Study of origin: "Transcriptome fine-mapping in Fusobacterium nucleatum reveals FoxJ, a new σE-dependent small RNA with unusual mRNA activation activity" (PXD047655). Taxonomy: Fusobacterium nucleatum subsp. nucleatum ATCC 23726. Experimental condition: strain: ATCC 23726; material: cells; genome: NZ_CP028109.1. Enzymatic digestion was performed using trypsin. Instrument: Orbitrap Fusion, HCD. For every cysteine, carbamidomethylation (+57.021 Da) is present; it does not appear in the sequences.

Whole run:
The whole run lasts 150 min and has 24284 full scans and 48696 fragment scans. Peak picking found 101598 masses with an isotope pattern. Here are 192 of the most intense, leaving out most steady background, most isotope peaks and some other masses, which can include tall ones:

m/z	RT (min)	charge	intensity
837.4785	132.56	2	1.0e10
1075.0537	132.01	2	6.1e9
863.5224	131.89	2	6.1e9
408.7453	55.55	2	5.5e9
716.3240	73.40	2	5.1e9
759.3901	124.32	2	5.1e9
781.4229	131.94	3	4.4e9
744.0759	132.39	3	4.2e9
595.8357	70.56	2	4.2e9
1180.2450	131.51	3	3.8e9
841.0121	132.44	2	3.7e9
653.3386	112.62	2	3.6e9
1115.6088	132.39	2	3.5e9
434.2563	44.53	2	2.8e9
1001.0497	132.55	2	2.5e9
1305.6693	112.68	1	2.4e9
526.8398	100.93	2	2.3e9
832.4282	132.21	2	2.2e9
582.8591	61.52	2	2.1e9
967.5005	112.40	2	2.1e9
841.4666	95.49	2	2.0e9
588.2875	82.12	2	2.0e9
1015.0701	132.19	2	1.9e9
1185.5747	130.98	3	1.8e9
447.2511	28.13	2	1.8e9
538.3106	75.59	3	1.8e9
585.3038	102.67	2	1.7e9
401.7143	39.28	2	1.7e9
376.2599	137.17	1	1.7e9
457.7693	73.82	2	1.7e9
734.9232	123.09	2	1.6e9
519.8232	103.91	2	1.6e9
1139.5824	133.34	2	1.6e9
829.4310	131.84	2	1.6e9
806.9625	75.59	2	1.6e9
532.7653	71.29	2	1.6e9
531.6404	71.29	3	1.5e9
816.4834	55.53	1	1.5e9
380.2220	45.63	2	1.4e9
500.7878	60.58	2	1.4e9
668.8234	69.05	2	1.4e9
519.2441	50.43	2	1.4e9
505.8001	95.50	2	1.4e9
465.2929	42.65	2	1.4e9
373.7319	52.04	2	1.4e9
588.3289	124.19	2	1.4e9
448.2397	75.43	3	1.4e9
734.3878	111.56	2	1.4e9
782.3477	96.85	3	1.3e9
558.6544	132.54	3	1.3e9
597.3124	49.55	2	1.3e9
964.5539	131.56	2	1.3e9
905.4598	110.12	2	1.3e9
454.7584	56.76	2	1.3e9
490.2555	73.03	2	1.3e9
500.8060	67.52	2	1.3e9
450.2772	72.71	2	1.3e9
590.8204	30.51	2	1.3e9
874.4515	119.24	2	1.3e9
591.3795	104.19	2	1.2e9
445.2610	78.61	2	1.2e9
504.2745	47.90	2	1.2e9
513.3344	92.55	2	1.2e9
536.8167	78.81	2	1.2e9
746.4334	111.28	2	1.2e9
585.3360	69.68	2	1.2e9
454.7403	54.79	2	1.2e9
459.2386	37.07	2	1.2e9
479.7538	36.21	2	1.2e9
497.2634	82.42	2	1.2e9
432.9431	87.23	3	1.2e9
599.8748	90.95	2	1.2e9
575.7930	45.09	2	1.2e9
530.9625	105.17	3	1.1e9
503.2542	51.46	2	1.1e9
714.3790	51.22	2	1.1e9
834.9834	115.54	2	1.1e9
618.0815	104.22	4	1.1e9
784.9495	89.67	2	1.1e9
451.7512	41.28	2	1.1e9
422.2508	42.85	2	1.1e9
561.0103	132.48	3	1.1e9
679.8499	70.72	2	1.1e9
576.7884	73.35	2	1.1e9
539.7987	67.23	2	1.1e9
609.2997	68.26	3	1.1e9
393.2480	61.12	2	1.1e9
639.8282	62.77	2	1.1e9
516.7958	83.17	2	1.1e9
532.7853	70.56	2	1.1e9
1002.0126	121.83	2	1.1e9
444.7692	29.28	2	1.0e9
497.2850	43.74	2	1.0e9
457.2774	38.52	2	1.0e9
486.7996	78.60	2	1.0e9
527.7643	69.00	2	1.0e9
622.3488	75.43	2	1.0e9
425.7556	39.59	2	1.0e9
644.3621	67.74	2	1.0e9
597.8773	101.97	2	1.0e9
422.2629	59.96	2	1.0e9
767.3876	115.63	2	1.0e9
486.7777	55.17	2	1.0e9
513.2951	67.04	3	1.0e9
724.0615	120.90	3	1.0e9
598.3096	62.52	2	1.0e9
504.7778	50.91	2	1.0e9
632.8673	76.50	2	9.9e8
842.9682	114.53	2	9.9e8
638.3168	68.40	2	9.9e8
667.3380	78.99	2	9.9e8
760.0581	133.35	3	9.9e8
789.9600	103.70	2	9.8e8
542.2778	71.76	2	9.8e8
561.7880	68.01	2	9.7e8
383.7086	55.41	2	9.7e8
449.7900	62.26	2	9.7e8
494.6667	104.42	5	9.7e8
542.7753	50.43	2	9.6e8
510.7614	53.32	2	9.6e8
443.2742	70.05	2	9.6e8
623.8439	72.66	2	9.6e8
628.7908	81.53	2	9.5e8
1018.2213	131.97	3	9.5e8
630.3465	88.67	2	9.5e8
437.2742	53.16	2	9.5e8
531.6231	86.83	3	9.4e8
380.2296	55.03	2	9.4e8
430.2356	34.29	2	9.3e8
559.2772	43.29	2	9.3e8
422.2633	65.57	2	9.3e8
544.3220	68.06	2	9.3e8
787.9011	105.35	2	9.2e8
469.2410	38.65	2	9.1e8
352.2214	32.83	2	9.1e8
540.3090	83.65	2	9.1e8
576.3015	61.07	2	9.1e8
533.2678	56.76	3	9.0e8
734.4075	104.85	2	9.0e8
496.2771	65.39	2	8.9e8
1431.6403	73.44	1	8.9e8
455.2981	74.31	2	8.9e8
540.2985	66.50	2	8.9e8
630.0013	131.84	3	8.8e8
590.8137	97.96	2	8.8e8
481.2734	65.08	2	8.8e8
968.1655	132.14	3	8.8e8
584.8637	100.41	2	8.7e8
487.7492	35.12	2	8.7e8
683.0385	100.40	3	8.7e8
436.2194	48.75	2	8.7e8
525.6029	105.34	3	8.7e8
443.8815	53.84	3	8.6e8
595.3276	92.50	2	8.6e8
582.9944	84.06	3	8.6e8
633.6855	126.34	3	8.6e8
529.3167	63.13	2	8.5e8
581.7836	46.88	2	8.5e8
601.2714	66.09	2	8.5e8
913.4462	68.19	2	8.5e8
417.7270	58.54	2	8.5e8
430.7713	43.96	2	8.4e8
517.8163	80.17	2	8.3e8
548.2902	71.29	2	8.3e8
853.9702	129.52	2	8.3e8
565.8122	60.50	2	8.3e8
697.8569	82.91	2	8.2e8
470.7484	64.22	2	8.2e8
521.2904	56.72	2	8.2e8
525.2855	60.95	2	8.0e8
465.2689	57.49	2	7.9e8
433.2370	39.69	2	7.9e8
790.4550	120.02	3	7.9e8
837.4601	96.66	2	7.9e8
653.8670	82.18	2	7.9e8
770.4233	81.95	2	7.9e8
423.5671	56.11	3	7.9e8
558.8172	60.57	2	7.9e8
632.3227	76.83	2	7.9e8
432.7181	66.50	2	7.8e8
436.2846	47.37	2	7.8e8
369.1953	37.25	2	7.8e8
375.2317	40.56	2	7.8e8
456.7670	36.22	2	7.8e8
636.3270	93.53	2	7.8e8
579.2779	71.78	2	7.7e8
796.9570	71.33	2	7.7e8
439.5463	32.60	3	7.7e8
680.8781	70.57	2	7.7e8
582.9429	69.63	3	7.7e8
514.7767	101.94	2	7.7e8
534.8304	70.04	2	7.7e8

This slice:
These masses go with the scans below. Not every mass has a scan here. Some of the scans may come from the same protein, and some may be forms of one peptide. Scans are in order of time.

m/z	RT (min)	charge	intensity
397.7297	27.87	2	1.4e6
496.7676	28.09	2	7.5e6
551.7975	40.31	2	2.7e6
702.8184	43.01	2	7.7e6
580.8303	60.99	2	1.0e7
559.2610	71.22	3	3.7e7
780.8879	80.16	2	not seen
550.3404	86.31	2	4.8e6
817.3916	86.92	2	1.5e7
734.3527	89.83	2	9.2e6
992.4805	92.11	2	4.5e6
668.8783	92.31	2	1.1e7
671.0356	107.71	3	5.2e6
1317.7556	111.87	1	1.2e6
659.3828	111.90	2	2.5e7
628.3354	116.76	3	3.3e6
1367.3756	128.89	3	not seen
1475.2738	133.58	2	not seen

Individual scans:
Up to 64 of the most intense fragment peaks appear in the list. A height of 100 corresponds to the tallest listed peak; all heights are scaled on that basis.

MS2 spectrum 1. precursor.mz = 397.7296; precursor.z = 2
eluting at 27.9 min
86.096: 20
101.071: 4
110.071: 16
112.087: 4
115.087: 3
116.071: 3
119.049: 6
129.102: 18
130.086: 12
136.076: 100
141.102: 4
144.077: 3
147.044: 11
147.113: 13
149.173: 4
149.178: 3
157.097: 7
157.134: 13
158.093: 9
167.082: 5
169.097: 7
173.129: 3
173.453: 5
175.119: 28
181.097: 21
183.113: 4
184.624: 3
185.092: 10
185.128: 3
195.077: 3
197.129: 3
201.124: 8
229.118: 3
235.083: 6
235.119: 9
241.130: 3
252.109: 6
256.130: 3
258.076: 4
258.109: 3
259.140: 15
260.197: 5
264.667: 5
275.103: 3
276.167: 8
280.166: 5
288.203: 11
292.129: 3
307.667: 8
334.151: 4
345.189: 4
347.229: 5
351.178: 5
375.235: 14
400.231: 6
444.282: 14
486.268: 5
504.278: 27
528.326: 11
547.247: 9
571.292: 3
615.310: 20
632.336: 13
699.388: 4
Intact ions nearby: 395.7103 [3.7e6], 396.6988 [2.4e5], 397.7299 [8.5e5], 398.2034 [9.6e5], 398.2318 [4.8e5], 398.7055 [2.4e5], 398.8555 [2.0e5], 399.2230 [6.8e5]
Interpreted peaks:
m/z 147.113: y1 +K
m/z 260.197: y2 +L
m/z 347.229: y3 +S
m/z 444.282: y4 +P
m/z 351.178: b3 +VNH
m/z 129.102: y1-18
m/z 130.086: y1-17
m/z 334.151: b3-17
m/z 86.096: immonium L/I
m/z 110.071: immonium H
Potential peptides:
1) VNHPSLK - 0.90
Protein: Cys/Met metabolism PLP-dependent enzyme (HMPREF0397_2021, D5RFN6)

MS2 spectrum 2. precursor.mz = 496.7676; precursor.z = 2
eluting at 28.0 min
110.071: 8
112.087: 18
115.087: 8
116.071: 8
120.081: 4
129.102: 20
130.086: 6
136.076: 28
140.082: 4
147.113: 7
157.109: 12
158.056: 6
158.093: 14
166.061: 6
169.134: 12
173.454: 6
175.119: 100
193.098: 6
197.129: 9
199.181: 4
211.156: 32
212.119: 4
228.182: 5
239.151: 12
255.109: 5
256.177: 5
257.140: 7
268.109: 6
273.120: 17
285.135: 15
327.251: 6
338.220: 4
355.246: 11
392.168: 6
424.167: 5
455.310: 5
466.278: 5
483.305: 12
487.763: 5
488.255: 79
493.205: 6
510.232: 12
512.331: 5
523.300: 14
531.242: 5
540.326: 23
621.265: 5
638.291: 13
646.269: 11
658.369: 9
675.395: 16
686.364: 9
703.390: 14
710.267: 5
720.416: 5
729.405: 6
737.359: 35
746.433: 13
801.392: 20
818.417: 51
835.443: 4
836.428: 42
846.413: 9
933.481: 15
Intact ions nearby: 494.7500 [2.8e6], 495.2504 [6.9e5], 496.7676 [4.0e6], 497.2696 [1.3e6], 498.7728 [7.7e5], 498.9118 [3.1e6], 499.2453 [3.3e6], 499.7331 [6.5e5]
Interpreted peaks:
m/z 175.119: y1 +R
m/z 510.232: y4 +GYD
m/z 638.291: y5 +Q
m/z 737.359: y6 +V
m/z 836.428: y7 +V
m/z 256.177: b2 +RV
m/z 355.246: b3 +V
m/z 483.305: b4 +Q
m/z 540.326: b5 +G
m/z 703.390: b6 +Y
m/z 818.417: b7 +D
m/z 157.109: y1-18
m/z 158.093: y1-17
m/z 273.120: y2-17
m/z 493.205: y4-17
m/z 621.265: y5-17
m/z 239.151: b2-17
m/z 338.220: b3-17
m/z 466.278: b4-17
m/z 523.300: b5-17
m/z 686.364: b6-17
m/z 801.392: b7-17
m/z 228.182: a2
m/z 327.251: a3
m/z 455.310: a4
m/z 512.331: a5
m/z 675.395: a6
m/z 487.763: parent-18^2
m/z 488.255: parent-17^2
m/z 112.087: immonium R-17
m/z 136.076: immonium Y
Potential peptides:
1) RVVQGYDR - 0.99
Protein: DNA repair protein RadA (radA, D5RC68)

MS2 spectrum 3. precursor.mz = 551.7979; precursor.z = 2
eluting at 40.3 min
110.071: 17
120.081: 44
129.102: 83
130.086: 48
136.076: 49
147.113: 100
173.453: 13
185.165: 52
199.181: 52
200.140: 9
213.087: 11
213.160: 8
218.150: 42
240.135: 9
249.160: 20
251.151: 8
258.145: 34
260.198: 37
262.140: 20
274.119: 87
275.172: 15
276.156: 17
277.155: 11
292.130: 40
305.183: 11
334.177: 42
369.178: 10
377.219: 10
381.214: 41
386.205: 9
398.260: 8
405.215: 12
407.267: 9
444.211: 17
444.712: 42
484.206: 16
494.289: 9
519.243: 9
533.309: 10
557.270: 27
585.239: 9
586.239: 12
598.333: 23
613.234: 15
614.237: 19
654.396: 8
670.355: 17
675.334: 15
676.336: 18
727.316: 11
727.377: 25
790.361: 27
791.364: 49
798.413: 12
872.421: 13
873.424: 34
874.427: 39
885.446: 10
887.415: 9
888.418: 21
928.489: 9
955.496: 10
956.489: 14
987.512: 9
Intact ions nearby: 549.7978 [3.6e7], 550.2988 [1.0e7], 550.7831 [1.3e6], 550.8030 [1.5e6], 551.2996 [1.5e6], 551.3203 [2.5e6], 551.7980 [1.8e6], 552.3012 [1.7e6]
Interpreted peaks:
m/z 147.113: y1 +K
m/z 218.150: y2 +A
m/z 305.183: y3 +S
m/z 494.289: y9^2
m/z 557.270: b5
m/z 670.355: b6 +I
m/z 798.413: b7 +Q
m/z 885.446: b8 +S
m/z 956.489: b9 +A
m/z 129.102: y1-18
m/z 130.086: y1-17
m/z 200.140: y2-18
m/z 928.489: a9
Potential peptides:
1) DGRIDIQSAK - 0.99
Protein: Dihydrodipicolinate synthetase family (dapA, D5RB61)

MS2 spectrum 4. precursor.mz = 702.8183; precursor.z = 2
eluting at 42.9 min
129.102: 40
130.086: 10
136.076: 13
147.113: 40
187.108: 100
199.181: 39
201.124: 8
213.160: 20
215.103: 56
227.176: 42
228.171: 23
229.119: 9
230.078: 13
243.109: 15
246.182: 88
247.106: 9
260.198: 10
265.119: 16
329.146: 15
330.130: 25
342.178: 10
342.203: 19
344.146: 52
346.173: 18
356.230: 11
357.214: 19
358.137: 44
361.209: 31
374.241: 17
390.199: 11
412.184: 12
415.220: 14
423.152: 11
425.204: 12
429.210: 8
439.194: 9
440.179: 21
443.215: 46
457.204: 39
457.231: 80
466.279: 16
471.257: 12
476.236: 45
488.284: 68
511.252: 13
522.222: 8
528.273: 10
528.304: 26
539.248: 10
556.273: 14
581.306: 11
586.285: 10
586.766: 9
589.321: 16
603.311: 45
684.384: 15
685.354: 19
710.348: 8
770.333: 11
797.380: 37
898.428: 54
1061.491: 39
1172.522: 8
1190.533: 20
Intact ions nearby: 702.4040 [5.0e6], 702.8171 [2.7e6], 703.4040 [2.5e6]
Interpreted peaks:
m/z 147.113: y1 +K
m/z 466.279: y3 +RY
m/z 581.306: y4 +D
m/z 710.348: y5 +E
m/z 797.380: y6 +S
m/z 898.428: y7 +T
m/z 1061.491: y8 +Y
m/z 1190.533: y9 +E
m/z 215.103: b2 +DV
m/z 344.146: b3 +E
m/z 129.102: y1-18
m/z 130.086: y1-17
m/z 1172.522: y9-18
m/z 586.766: y9-18^2
m/z 187.108: a2
m/z 136.076: immonium Y
Potential peptides:
1) DVEYTSEDRYK - 0.99
Protein: DNA repair protein RadA (radA, D5RC68)

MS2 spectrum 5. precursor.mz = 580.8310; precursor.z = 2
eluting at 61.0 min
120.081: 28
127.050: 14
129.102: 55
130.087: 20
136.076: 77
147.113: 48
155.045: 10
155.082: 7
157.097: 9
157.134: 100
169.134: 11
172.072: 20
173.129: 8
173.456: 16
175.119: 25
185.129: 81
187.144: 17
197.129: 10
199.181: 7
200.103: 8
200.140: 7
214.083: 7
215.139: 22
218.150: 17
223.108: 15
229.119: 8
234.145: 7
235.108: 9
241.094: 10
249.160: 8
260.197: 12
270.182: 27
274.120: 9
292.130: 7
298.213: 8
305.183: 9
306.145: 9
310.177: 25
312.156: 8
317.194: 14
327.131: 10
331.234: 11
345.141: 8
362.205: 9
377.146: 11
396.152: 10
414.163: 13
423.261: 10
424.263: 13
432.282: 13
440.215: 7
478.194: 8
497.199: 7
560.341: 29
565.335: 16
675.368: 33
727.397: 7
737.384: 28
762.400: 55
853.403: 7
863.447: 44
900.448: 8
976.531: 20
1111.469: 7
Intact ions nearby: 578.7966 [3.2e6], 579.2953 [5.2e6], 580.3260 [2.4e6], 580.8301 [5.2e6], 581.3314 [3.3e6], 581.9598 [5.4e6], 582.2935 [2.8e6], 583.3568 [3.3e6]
Interpreted peaks: none
Potential peptides: no reliable match

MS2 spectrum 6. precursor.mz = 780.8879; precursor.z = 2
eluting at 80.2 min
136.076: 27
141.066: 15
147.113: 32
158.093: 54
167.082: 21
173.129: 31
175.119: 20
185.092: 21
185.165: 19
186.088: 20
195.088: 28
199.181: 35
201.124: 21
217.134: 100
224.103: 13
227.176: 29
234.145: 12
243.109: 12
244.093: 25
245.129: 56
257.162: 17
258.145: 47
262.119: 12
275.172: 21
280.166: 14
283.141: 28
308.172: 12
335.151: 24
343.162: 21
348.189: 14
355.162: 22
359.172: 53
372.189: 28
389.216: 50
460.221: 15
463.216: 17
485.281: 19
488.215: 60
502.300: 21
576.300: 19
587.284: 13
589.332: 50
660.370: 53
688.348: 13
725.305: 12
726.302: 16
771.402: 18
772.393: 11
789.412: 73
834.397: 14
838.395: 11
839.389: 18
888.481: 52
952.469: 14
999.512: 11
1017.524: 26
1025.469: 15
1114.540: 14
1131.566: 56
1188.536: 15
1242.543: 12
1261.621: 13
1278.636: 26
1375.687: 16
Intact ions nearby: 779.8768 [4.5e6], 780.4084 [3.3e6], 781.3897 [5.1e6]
Interpreted peaks:
m/z 147.113: y1 +K
m/z 275.172: y2 +Q
m/z 389.216: y3 +N
m/z 502.300: y4 +L
m/z 589.332: y5 +S
m/z 660.370: y6 +A
m/z 789.412: y7 +E
m/z 888.481: y8 +V
m/z 1017.524: y9 +E
m/z 1131.566: y10 +N
m/z 1278.636: y11 +F
m/z 1375.687: y12 +P
m/z 688.348: y12^2
m/z 186.088: b2 +NA
m/z 283.141: b3 +P
m/z 257.162: y2-18
m/z 258.145: y2-17
m/z 372.189: y3-17
m/z 771.402: y7-18
m/z 772.393: y7-17
m/z 999.512: y9-18
m/z 1114.540: y10-17
m/z 158.093: a2
m/z 173.129: internal-SL-28
m/z 201.124: internal-SL
m/z 217.134: internal-PF-28
m/z 243.109: internal-NQ
m/z 244.093: internal-NE
m/z 245.129: internal-PF
m/z 262.119: internal-FN
m/z 343.162: internal-NEV
m/z 359.172: internal-PFN
m/z 488.215: internal-PFNE
m/z 587.284: internal-PFNEV
Potential peptides:
1) NAPFNEVEASLNQK - 0.99
Protein: Lipoprotein (HMPREF0397_1581, D5REE6)

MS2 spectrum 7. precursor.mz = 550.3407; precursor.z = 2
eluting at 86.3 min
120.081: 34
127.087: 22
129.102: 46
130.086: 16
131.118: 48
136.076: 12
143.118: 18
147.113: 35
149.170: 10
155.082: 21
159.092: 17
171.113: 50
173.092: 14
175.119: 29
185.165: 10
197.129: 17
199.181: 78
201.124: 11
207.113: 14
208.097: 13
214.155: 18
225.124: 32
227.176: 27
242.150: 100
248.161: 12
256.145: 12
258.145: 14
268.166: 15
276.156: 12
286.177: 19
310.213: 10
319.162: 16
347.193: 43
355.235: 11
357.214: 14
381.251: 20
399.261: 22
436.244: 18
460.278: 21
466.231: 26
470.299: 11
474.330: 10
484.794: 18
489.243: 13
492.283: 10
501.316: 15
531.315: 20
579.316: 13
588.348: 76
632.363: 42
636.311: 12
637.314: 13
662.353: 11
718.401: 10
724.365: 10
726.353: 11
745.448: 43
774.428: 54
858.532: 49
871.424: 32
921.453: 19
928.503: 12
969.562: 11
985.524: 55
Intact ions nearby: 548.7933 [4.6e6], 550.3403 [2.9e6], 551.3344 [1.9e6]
Interpreted peaks:
m/z 147.113: y1 +K
m/z 276.156: y2 +E
m/z 347.193: y3 +A
m/z 460.278: y4 +I
m/z 531.315: y5 +A
m/z 632.363: y6 +T
m/z 745.448: y7 +L
m/z 858.532: y8 +I
m/z 242.150: b2 +IQ
m/z 355.235: b3 +I
m/z 129.102: y1-18
m/z 130.086: y1-17
m/z 258.145: y2-18
m/z 969.562: y9-17
m/z 484.794: y9-18^2
m/z 225.124: b2-17
m/z 214.155: a2
m/z 268.166: internal-LTA-18
m/z 286.177: internal-LTA
m/z 357.214: internal-TAIA
m/z 399.261: internal-ILTA
Potential peptides:
1) IQILTAIAEK - 0.99
Protein: DNA repair protein RadA (radA, D5RC68)

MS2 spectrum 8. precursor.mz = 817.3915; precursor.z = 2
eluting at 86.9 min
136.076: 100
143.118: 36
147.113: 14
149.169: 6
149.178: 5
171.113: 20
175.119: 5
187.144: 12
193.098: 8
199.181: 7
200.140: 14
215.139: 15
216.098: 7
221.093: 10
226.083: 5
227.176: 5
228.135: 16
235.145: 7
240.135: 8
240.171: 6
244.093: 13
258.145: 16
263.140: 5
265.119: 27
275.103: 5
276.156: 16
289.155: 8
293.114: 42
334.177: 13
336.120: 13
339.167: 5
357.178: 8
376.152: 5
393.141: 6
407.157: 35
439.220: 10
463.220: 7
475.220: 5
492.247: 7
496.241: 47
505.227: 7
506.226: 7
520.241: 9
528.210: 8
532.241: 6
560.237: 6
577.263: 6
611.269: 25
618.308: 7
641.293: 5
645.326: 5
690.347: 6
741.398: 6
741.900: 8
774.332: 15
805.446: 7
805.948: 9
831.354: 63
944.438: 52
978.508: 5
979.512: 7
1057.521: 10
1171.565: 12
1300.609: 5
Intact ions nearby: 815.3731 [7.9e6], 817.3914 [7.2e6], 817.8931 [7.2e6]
Interpreted peaks:
m/z 147.113: y1 +K
m/z 276.156: y2 +E
m/z 439.220: y3 +Y
m/z 496.241: y4 +G
m/z 611.269: y5 +D
m/z 774.332: y6 +Y
m/z 831.354: y7 +G
m/z 944.438: y8 +L
m/z 1057.521: y9 +I
m/z 1171.565: y10 +N
m/z 1300.609: y11 +E
m/z 171.113: b2 +AV
m/z 334.177: b3 +Y
m/z 463.220: b4 +E
m/z 577.263: b5 +N
m/z 690.347: b6 +I
m/z 258.145: y2-18
m/z 560.237: b5-17
m/z 143.118: a2
m/z 193.098: internal-GY-28
m/z 199.181: internal-IL-28
m/z 200.140: internal-NI-28
m/z 216.098: internal-EN-28
m/z 221.093: internal-GY
m/z 226.083: internal-EN-18
m/z 227.176: internal-IL
m/z 228.135: internal-NI
m/z 235.145: internal-VY-28
m/z 244.093: internal-EN
m/z 263.140: internal-VY
m/z 265.119: internal-YE-28
m/z 275.103: internal-YE-18
m/z 293.114: internal-YE
m/z 336.120: internal-GYD
m/z 339.167: internal-ENI-18
m/z 357.178: internal-ENI
m/z 393.141: internal-GYDG
m/z 407.157: internal-YEN
m/z 506.226: internal-VYEN
m/z 520.241: internal-YENI
m/z 136.076: immonium Y
Potential peptides:
1) AVYENILGYDGYEK - 0.99
Protein: Dihydrodipicolinate synthetase family (dapA, D5RB61)

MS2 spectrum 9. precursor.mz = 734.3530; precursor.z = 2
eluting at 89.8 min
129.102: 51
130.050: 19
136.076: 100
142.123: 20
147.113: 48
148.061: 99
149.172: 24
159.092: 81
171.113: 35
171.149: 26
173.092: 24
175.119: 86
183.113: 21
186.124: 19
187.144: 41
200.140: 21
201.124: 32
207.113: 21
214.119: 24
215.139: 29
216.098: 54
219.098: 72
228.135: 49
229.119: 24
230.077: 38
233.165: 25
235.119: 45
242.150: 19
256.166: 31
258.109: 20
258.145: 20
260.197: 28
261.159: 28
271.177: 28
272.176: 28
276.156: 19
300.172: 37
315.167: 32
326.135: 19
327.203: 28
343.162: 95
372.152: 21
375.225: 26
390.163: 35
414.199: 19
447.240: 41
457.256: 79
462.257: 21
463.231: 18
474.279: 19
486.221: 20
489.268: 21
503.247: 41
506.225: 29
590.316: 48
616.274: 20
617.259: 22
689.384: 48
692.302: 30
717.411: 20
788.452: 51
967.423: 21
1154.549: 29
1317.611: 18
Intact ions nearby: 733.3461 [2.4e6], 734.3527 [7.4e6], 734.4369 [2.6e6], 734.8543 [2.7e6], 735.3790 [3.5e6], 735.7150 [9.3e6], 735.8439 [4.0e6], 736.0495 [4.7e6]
Interpreted peaks:
m/z 148.061: y1 +E
m/z 219.098: y2 +A
m/z 390.163: b4
m/z 503.247: b5 +I
m/z 130.050: y1-18
m/z 258.109: b3-18
m/z 372.152: b4-18
m/z 486.221: b5-17
m/z 136.076: immonium Y
Potential peptides:
1) SSTNIQYLNDLAE - 0.85
2) anything else - 0.15
Protein: Lipoprotein (HMPREF0397_1581, D5REE6)

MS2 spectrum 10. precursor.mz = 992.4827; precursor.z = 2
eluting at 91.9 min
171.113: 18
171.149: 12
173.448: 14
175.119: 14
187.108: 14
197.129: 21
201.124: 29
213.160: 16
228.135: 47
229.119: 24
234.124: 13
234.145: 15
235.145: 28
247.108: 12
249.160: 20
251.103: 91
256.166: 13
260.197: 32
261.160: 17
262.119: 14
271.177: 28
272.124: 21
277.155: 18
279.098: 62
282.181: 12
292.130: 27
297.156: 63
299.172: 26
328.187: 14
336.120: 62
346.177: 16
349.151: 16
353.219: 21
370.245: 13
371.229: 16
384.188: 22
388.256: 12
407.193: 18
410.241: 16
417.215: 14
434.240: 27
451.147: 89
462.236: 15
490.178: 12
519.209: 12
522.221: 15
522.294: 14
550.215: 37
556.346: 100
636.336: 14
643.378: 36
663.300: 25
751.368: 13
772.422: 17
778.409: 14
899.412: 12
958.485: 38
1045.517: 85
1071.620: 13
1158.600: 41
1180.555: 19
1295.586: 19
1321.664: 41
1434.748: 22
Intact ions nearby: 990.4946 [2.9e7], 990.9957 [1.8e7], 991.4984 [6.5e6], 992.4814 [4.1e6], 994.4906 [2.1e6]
Interpreted peaks:
m/z 260.197: y2 +IK
m/z 388.256: y3 +Q
m/z 556.346: y5 +PA
m/z 643.378: y6 +S
m/z 772.422: y7 +E
m/z 958.485: y9 +GE
m/z 1045.517: y10 +S
m/z 1158.600: y11 +I
m/z 1321.664: y12 +Y
m/z 1434.748: y13 +L
m/z 279.098: b2 +DY
m/z 336.120: b3 +G
m/z 451.147: b4 +D
m/z 550.215: b5 +V
m/z 663.300: b6 +L
m/z 370.245: y3-18
m/z 371.229: y3-17
m/z 251.103: a2
m/z 522.221: a5
m/z 201.124: internal-IS
m/z 213.160: internal-VL
m/z 249.160: internal-LY-28
m/z 272.124: internal-GDV
m/z 277.155: internal-LY
m/z 297.156: internal-PAQ
m/z 328.187: internal-DVL
m/z 384.188: internal-SPAQ
m/z 410.241: internal-PAQI
Potential peptides:
1) DYGDVLYISGEESPAQIK - 0.99
Protein: DNA repair protein RadA (radA, D5RC68)

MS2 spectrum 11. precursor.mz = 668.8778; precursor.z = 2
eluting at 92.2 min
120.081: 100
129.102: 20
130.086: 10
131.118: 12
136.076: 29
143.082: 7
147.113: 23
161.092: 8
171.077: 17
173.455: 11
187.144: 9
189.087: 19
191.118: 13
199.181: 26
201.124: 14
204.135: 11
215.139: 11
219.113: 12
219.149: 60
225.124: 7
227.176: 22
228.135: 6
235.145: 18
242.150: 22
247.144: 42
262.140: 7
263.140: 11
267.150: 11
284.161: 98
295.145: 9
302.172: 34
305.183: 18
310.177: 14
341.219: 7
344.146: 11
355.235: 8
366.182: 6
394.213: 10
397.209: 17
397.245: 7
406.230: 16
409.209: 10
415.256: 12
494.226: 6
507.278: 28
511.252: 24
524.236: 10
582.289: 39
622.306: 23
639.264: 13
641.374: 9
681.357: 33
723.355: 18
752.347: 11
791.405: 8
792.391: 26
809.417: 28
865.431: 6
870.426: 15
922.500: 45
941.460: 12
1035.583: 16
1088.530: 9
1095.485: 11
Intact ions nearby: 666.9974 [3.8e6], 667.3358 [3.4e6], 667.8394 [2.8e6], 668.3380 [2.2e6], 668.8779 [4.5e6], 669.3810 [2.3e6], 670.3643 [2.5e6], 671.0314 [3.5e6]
Interpreted peaks:
m/z 147.113: y1 +K
m/z 310.177: y2 +Y
m/z 397.209: y3 +S
m/z 511.252: y4 +N
m/z 582.289: y5 +A
m/z 681.357: y6 +V
m/z 809.417: y7 +Q
m/z 922.500: y8 +L
m/z 1035.583: y9 +L
m/z 189.087: b2 +ST
m/z 302.172: b3 +L
m/z 415.256: b4 +L
m/z 129.102: y1-18
m/z 130.086: y1-17
m/z 494.226: y4-17
m/z 791.405: y7-18
m/z 792.391: y7-17
m/z 171.077: b2-18
m/z 284.161: b3-18
m/z 397.245: b4-18
m/z 161.092: a2
m/z 187.144: internal-TL-28
m/z 199.181: internal-LL-28
m/z 215.139: internal-TL
m/z 227.176: internal-LL
m/z 228.135: internal-QV
m/z 341.219: internal-LQV
m/z 355.235: internal-LLQ
m/z 136.076: immonium Y
Potential peptides:
1) STLLLQVANSYK - 0.99
Protein: DNA repair protein RadA (radA, D5RC68)
Likely co-fragmented peptide: IQDDLLDDFDK, charge 2, m/z 668.82; its peaks: b2 242.150, y2 262.140, y3 409.209, y4 524.236, y5 639.264, y6 752.347, y7 865.431, y9 1095.485

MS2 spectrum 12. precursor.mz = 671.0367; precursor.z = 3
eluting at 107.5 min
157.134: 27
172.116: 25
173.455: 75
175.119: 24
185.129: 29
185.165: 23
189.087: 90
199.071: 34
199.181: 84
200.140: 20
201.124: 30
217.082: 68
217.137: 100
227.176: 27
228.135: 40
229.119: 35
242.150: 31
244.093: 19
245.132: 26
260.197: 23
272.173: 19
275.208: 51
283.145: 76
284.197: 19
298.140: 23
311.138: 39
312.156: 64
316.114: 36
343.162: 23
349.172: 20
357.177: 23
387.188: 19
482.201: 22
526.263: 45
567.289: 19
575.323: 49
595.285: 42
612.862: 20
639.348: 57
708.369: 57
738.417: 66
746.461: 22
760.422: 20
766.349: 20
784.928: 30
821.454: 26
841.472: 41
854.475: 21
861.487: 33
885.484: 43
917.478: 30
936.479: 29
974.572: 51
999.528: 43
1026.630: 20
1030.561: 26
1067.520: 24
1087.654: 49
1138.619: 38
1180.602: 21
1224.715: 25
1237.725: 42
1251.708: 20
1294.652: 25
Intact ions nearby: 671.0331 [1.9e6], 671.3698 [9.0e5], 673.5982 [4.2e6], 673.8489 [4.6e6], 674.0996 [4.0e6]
Interpreted peaks:
m/z 275.208: y2 +KK
m/z 746.461: y6
m/z 861.487: y7 +D
m/z 974.572: y8 +I
m/z 1087.654: y9 +L
m/z 1224.715: y10 +H
m/z 612.862: y10^2
m/z 784.928: y13^2 +DQT
m/z 841.472: y14^2 +I
m/z 217.082: b2 +DT
m/z 199.071: b2-18
m/z 312.156: b3-18
m/z 189.087: a2
m/z 357.177: internal-IDQ
m/z 482.201: internal-DQTH
Potential peptides:
1) DTIIDQTHLIDMLNIKK - 0.99
Protein: Dihydrodipicolinate synthetase family (dapA, D5RB61)
Likely co-fragmented peptide: LDLNFVIYTSR, charge 2, m/z 670.86; its peaks: y1 175.119, b2 229.119, y4 526.263, y5 639.348, y6 738.417, y7 885.484, y8 999.528

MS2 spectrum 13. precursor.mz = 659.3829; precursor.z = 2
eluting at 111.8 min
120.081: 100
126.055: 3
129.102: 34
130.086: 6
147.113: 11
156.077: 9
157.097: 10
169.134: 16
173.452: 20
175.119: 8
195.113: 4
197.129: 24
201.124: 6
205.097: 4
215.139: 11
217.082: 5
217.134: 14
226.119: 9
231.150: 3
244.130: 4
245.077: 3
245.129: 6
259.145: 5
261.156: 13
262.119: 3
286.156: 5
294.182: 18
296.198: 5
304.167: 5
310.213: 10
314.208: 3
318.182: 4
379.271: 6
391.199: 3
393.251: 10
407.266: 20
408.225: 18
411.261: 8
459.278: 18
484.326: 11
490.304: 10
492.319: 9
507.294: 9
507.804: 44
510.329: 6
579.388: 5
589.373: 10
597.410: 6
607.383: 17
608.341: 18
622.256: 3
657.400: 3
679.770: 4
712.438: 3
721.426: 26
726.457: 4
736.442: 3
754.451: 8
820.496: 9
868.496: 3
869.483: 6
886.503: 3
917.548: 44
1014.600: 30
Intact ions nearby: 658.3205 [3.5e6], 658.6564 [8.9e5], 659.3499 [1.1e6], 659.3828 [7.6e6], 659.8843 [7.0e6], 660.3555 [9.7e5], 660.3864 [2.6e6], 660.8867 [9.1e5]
Interpreted peaks:
m/z 147.113: y1 +K
m/z 261.156: y2 +N
m/z 408.225: y3 +F
m/z 507.294: y4 +V
m/z 608.341: y5 +T
m/z 721.426: y6 +I
m/z 820.496: y7 +V
m/z 917.548: y8 +P
m/z 459.278: y8^2
m/z 1014.600: y9 +P
m/z 507.804: y9^2
m/z 157.097: b2 +GV
m/z 304.167: b3 +F
m/z 130.086: y1-17
m/z 244.130: y2-17
m/z 391.199: y3-17
m/z 286.156: b3-18
m/z 129.102: a2
m/z 169.134: internal-PV-28
m/z 195.113: internal-PP
m/z 197.129: internal-PV
m/z 201.124: internal-TV
m/z 215.139: internal-IT
m/z 217.134: internal-FP-28
m/z 245.129: internal-FP
m/z 262.119: internal-FN
m/z 294.182: internal-PPV
m/z 296.198: internal-VIT-18
m/z 310.213: internal-PVI
m/z 314.208: internal-VIT
m/z 407.266: internal-PPVI
m/z 411.261: internal-PVIT
m/z 510.329: internal-PVITV
m/z 607.383: internal-PPVITV
m/z 657.400: internal-PVITVF
m/z 120.081: immonium F
Potential peptides:
1) GVFPPVITVFNK - 0.99
Protein: Dihydrodipicolinate synthetase family (dapA, D5RB61)

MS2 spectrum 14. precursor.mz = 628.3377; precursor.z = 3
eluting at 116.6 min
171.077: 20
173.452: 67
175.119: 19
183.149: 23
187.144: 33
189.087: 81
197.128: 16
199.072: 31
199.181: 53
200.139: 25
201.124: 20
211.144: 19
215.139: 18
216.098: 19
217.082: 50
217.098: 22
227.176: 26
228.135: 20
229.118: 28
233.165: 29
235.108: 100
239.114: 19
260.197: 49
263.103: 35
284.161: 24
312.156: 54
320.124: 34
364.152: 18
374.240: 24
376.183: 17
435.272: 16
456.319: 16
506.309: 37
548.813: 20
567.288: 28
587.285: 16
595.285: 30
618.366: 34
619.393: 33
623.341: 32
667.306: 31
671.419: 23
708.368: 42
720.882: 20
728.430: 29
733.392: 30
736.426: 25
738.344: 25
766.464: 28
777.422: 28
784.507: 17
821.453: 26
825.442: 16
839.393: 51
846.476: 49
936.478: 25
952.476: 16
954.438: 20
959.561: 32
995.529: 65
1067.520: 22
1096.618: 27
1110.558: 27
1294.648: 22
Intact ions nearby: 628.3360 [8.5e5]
Against scan 12, the neutral mass is about 128.10 Da lighter. Shared peaks include that scan's b2. Shifted by that mass: that scan's y6 to 618.366 (y5 here), y7 to 733.392 (y6 here), y8 to 846.476 (y7 here), y9 to 959.561 (y8 here), y10 to 1096.618 (y9 here).
Interpreted peaks:
m/z 260.197: y2 +IK
m/z 374.240: y3 +N
m/z 618.366: y5 +ML
m/z 733.392: y6 +D
m/z 846.476: y7 +I
m/z 959.561: y8 +L
m/z 1096.618: y9 +H
m/z 548.813: y9^2
m/z 720.882: y12^2 +DQT
m/z 777.422: y13^2 +I
m/z 217.082: b2 +DT
m/z 199.072: b2-18
m/z 312.156: b3-18
m/z 189.087: a2
Potential peptides:
1) DTIIDQTHLIDMLNIK - 0.99
Protein: Dihydrodipicolinate synthetase family (dapA, D5RB61)
Likely co-fragmented peptide: LFSNIEQVITAYQNDK, charge 3, m/z 628.32; its peaks: y3 376.183, y5 667.306, y6 738.344, y7 839.393, y8 952.476

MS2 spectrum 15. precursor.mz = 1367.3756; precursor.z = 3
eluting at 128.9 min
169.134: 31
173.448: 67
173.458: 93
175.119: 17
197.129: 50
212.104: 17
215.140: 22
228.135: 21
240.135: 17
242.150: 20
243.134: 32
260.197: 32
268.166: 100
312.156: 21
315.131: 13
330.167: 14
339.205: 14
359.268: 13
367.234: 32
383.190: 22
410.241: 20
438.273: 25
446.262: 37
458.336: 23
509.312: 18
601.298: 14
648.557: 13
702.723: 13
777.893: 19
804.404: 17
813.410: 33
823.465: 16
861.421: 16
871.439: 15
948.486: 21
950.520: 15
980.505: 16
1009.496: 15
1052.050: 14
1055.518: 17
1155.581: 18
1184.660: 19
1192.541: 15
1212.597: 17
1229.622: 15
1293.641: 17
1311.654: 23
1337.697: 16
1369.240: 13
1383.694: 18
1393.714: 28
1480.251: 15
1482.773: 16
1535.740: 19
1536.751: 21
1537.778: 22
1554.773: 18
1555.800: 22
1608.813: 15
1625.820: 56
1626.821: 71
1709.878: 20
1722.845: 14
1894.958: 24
Interpreted peaks: none
Potential peptides: no confident match

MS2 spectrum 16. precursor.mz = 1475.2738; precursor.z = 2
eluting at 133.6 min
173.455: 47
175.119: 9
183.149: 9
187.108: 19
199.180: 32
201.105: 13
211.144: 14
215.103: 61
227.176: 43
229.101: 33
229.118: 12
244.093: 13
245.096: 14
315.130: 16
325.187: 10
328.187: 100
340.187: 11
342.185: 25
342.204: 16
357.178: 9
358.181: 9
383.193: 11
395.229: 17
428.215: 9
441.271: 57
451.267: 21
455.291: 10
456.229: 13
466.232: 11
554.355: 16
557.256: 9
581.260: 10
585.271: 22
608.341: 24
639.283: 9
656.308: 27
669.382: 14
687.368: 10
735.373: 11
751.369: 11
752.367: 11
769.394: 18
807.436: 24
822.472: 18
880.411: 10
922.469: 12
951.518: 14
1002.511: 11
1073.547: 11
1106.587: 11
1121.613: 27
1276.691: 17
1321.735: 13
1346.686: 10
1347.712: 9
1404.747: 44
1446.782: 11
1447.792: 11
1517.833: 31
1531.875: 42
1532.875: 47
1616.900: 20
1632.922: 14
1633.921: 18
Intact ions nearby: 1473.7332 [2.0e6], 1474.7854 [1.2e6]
Interpreted peaks: none
Potential peptides: unidentified

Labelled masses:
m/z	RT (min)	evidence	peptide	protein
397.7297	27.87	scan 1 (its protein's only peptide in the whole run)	VNHPSLK	Cys/Met metabolism PLP-dependent enzyme (D5RFN6) (rests on one peptide)
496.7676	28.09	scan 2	RVVQGYDR	radA
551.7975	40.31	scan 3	DGRIDIQSAK	dapA
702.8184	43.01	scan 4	DVEYTSEDRYK	radA
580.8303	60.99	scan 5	unknown	-
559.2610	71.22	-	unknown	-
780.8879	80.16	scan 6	NAPFNEVEASLNQK	Lipoprotein (D5REE6)
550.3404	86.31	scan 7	IQILTAIAEK	radA
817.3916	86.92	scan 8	AVYENILGYDGYEK	dapA
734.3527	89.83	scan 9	SSTNIQYLNDLAE	Lipoprotein (D5REE6)
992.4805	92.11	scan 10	DYGDVLYISGEESPAQIK	radA
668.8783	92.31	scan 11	STLLLQVANSYK	radA
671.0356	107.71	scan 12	DTIIDQTHLIDMLNIKK	dapA
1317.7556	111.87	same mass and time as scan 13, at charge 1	GVFPPVITVFNK	dapA
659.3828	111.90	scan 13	GVFPPVITVFNK	dapA
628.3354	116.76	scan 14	DTIIDQTHLIDMLNIK	dapA
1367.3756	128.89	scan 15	unknown	-
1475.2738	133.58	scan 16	unknown	-

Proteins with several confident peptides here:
- Scans 2, 4, 7, 10 and 11: 5 peptides of DNA repair protein RadA (radA, D5RC68). These scans cover residues 57-67, 98-127, 317-324 and 327-336 of its 452 residues.
- Scans 3, 8, 12, 13 and 14: 5 peptides of Dihydrodipicolinate synthetase family (dapA, D5RB61). These scans cover residues 6-27, 165-181 and 261-274 of its 298 residues.
- Scans 6 and 9: 2 peptides of Lipoprotein (HMPREF0397_1581, D5REE6). These scans cover residues 22-35 and 95-107 of its 107 residues.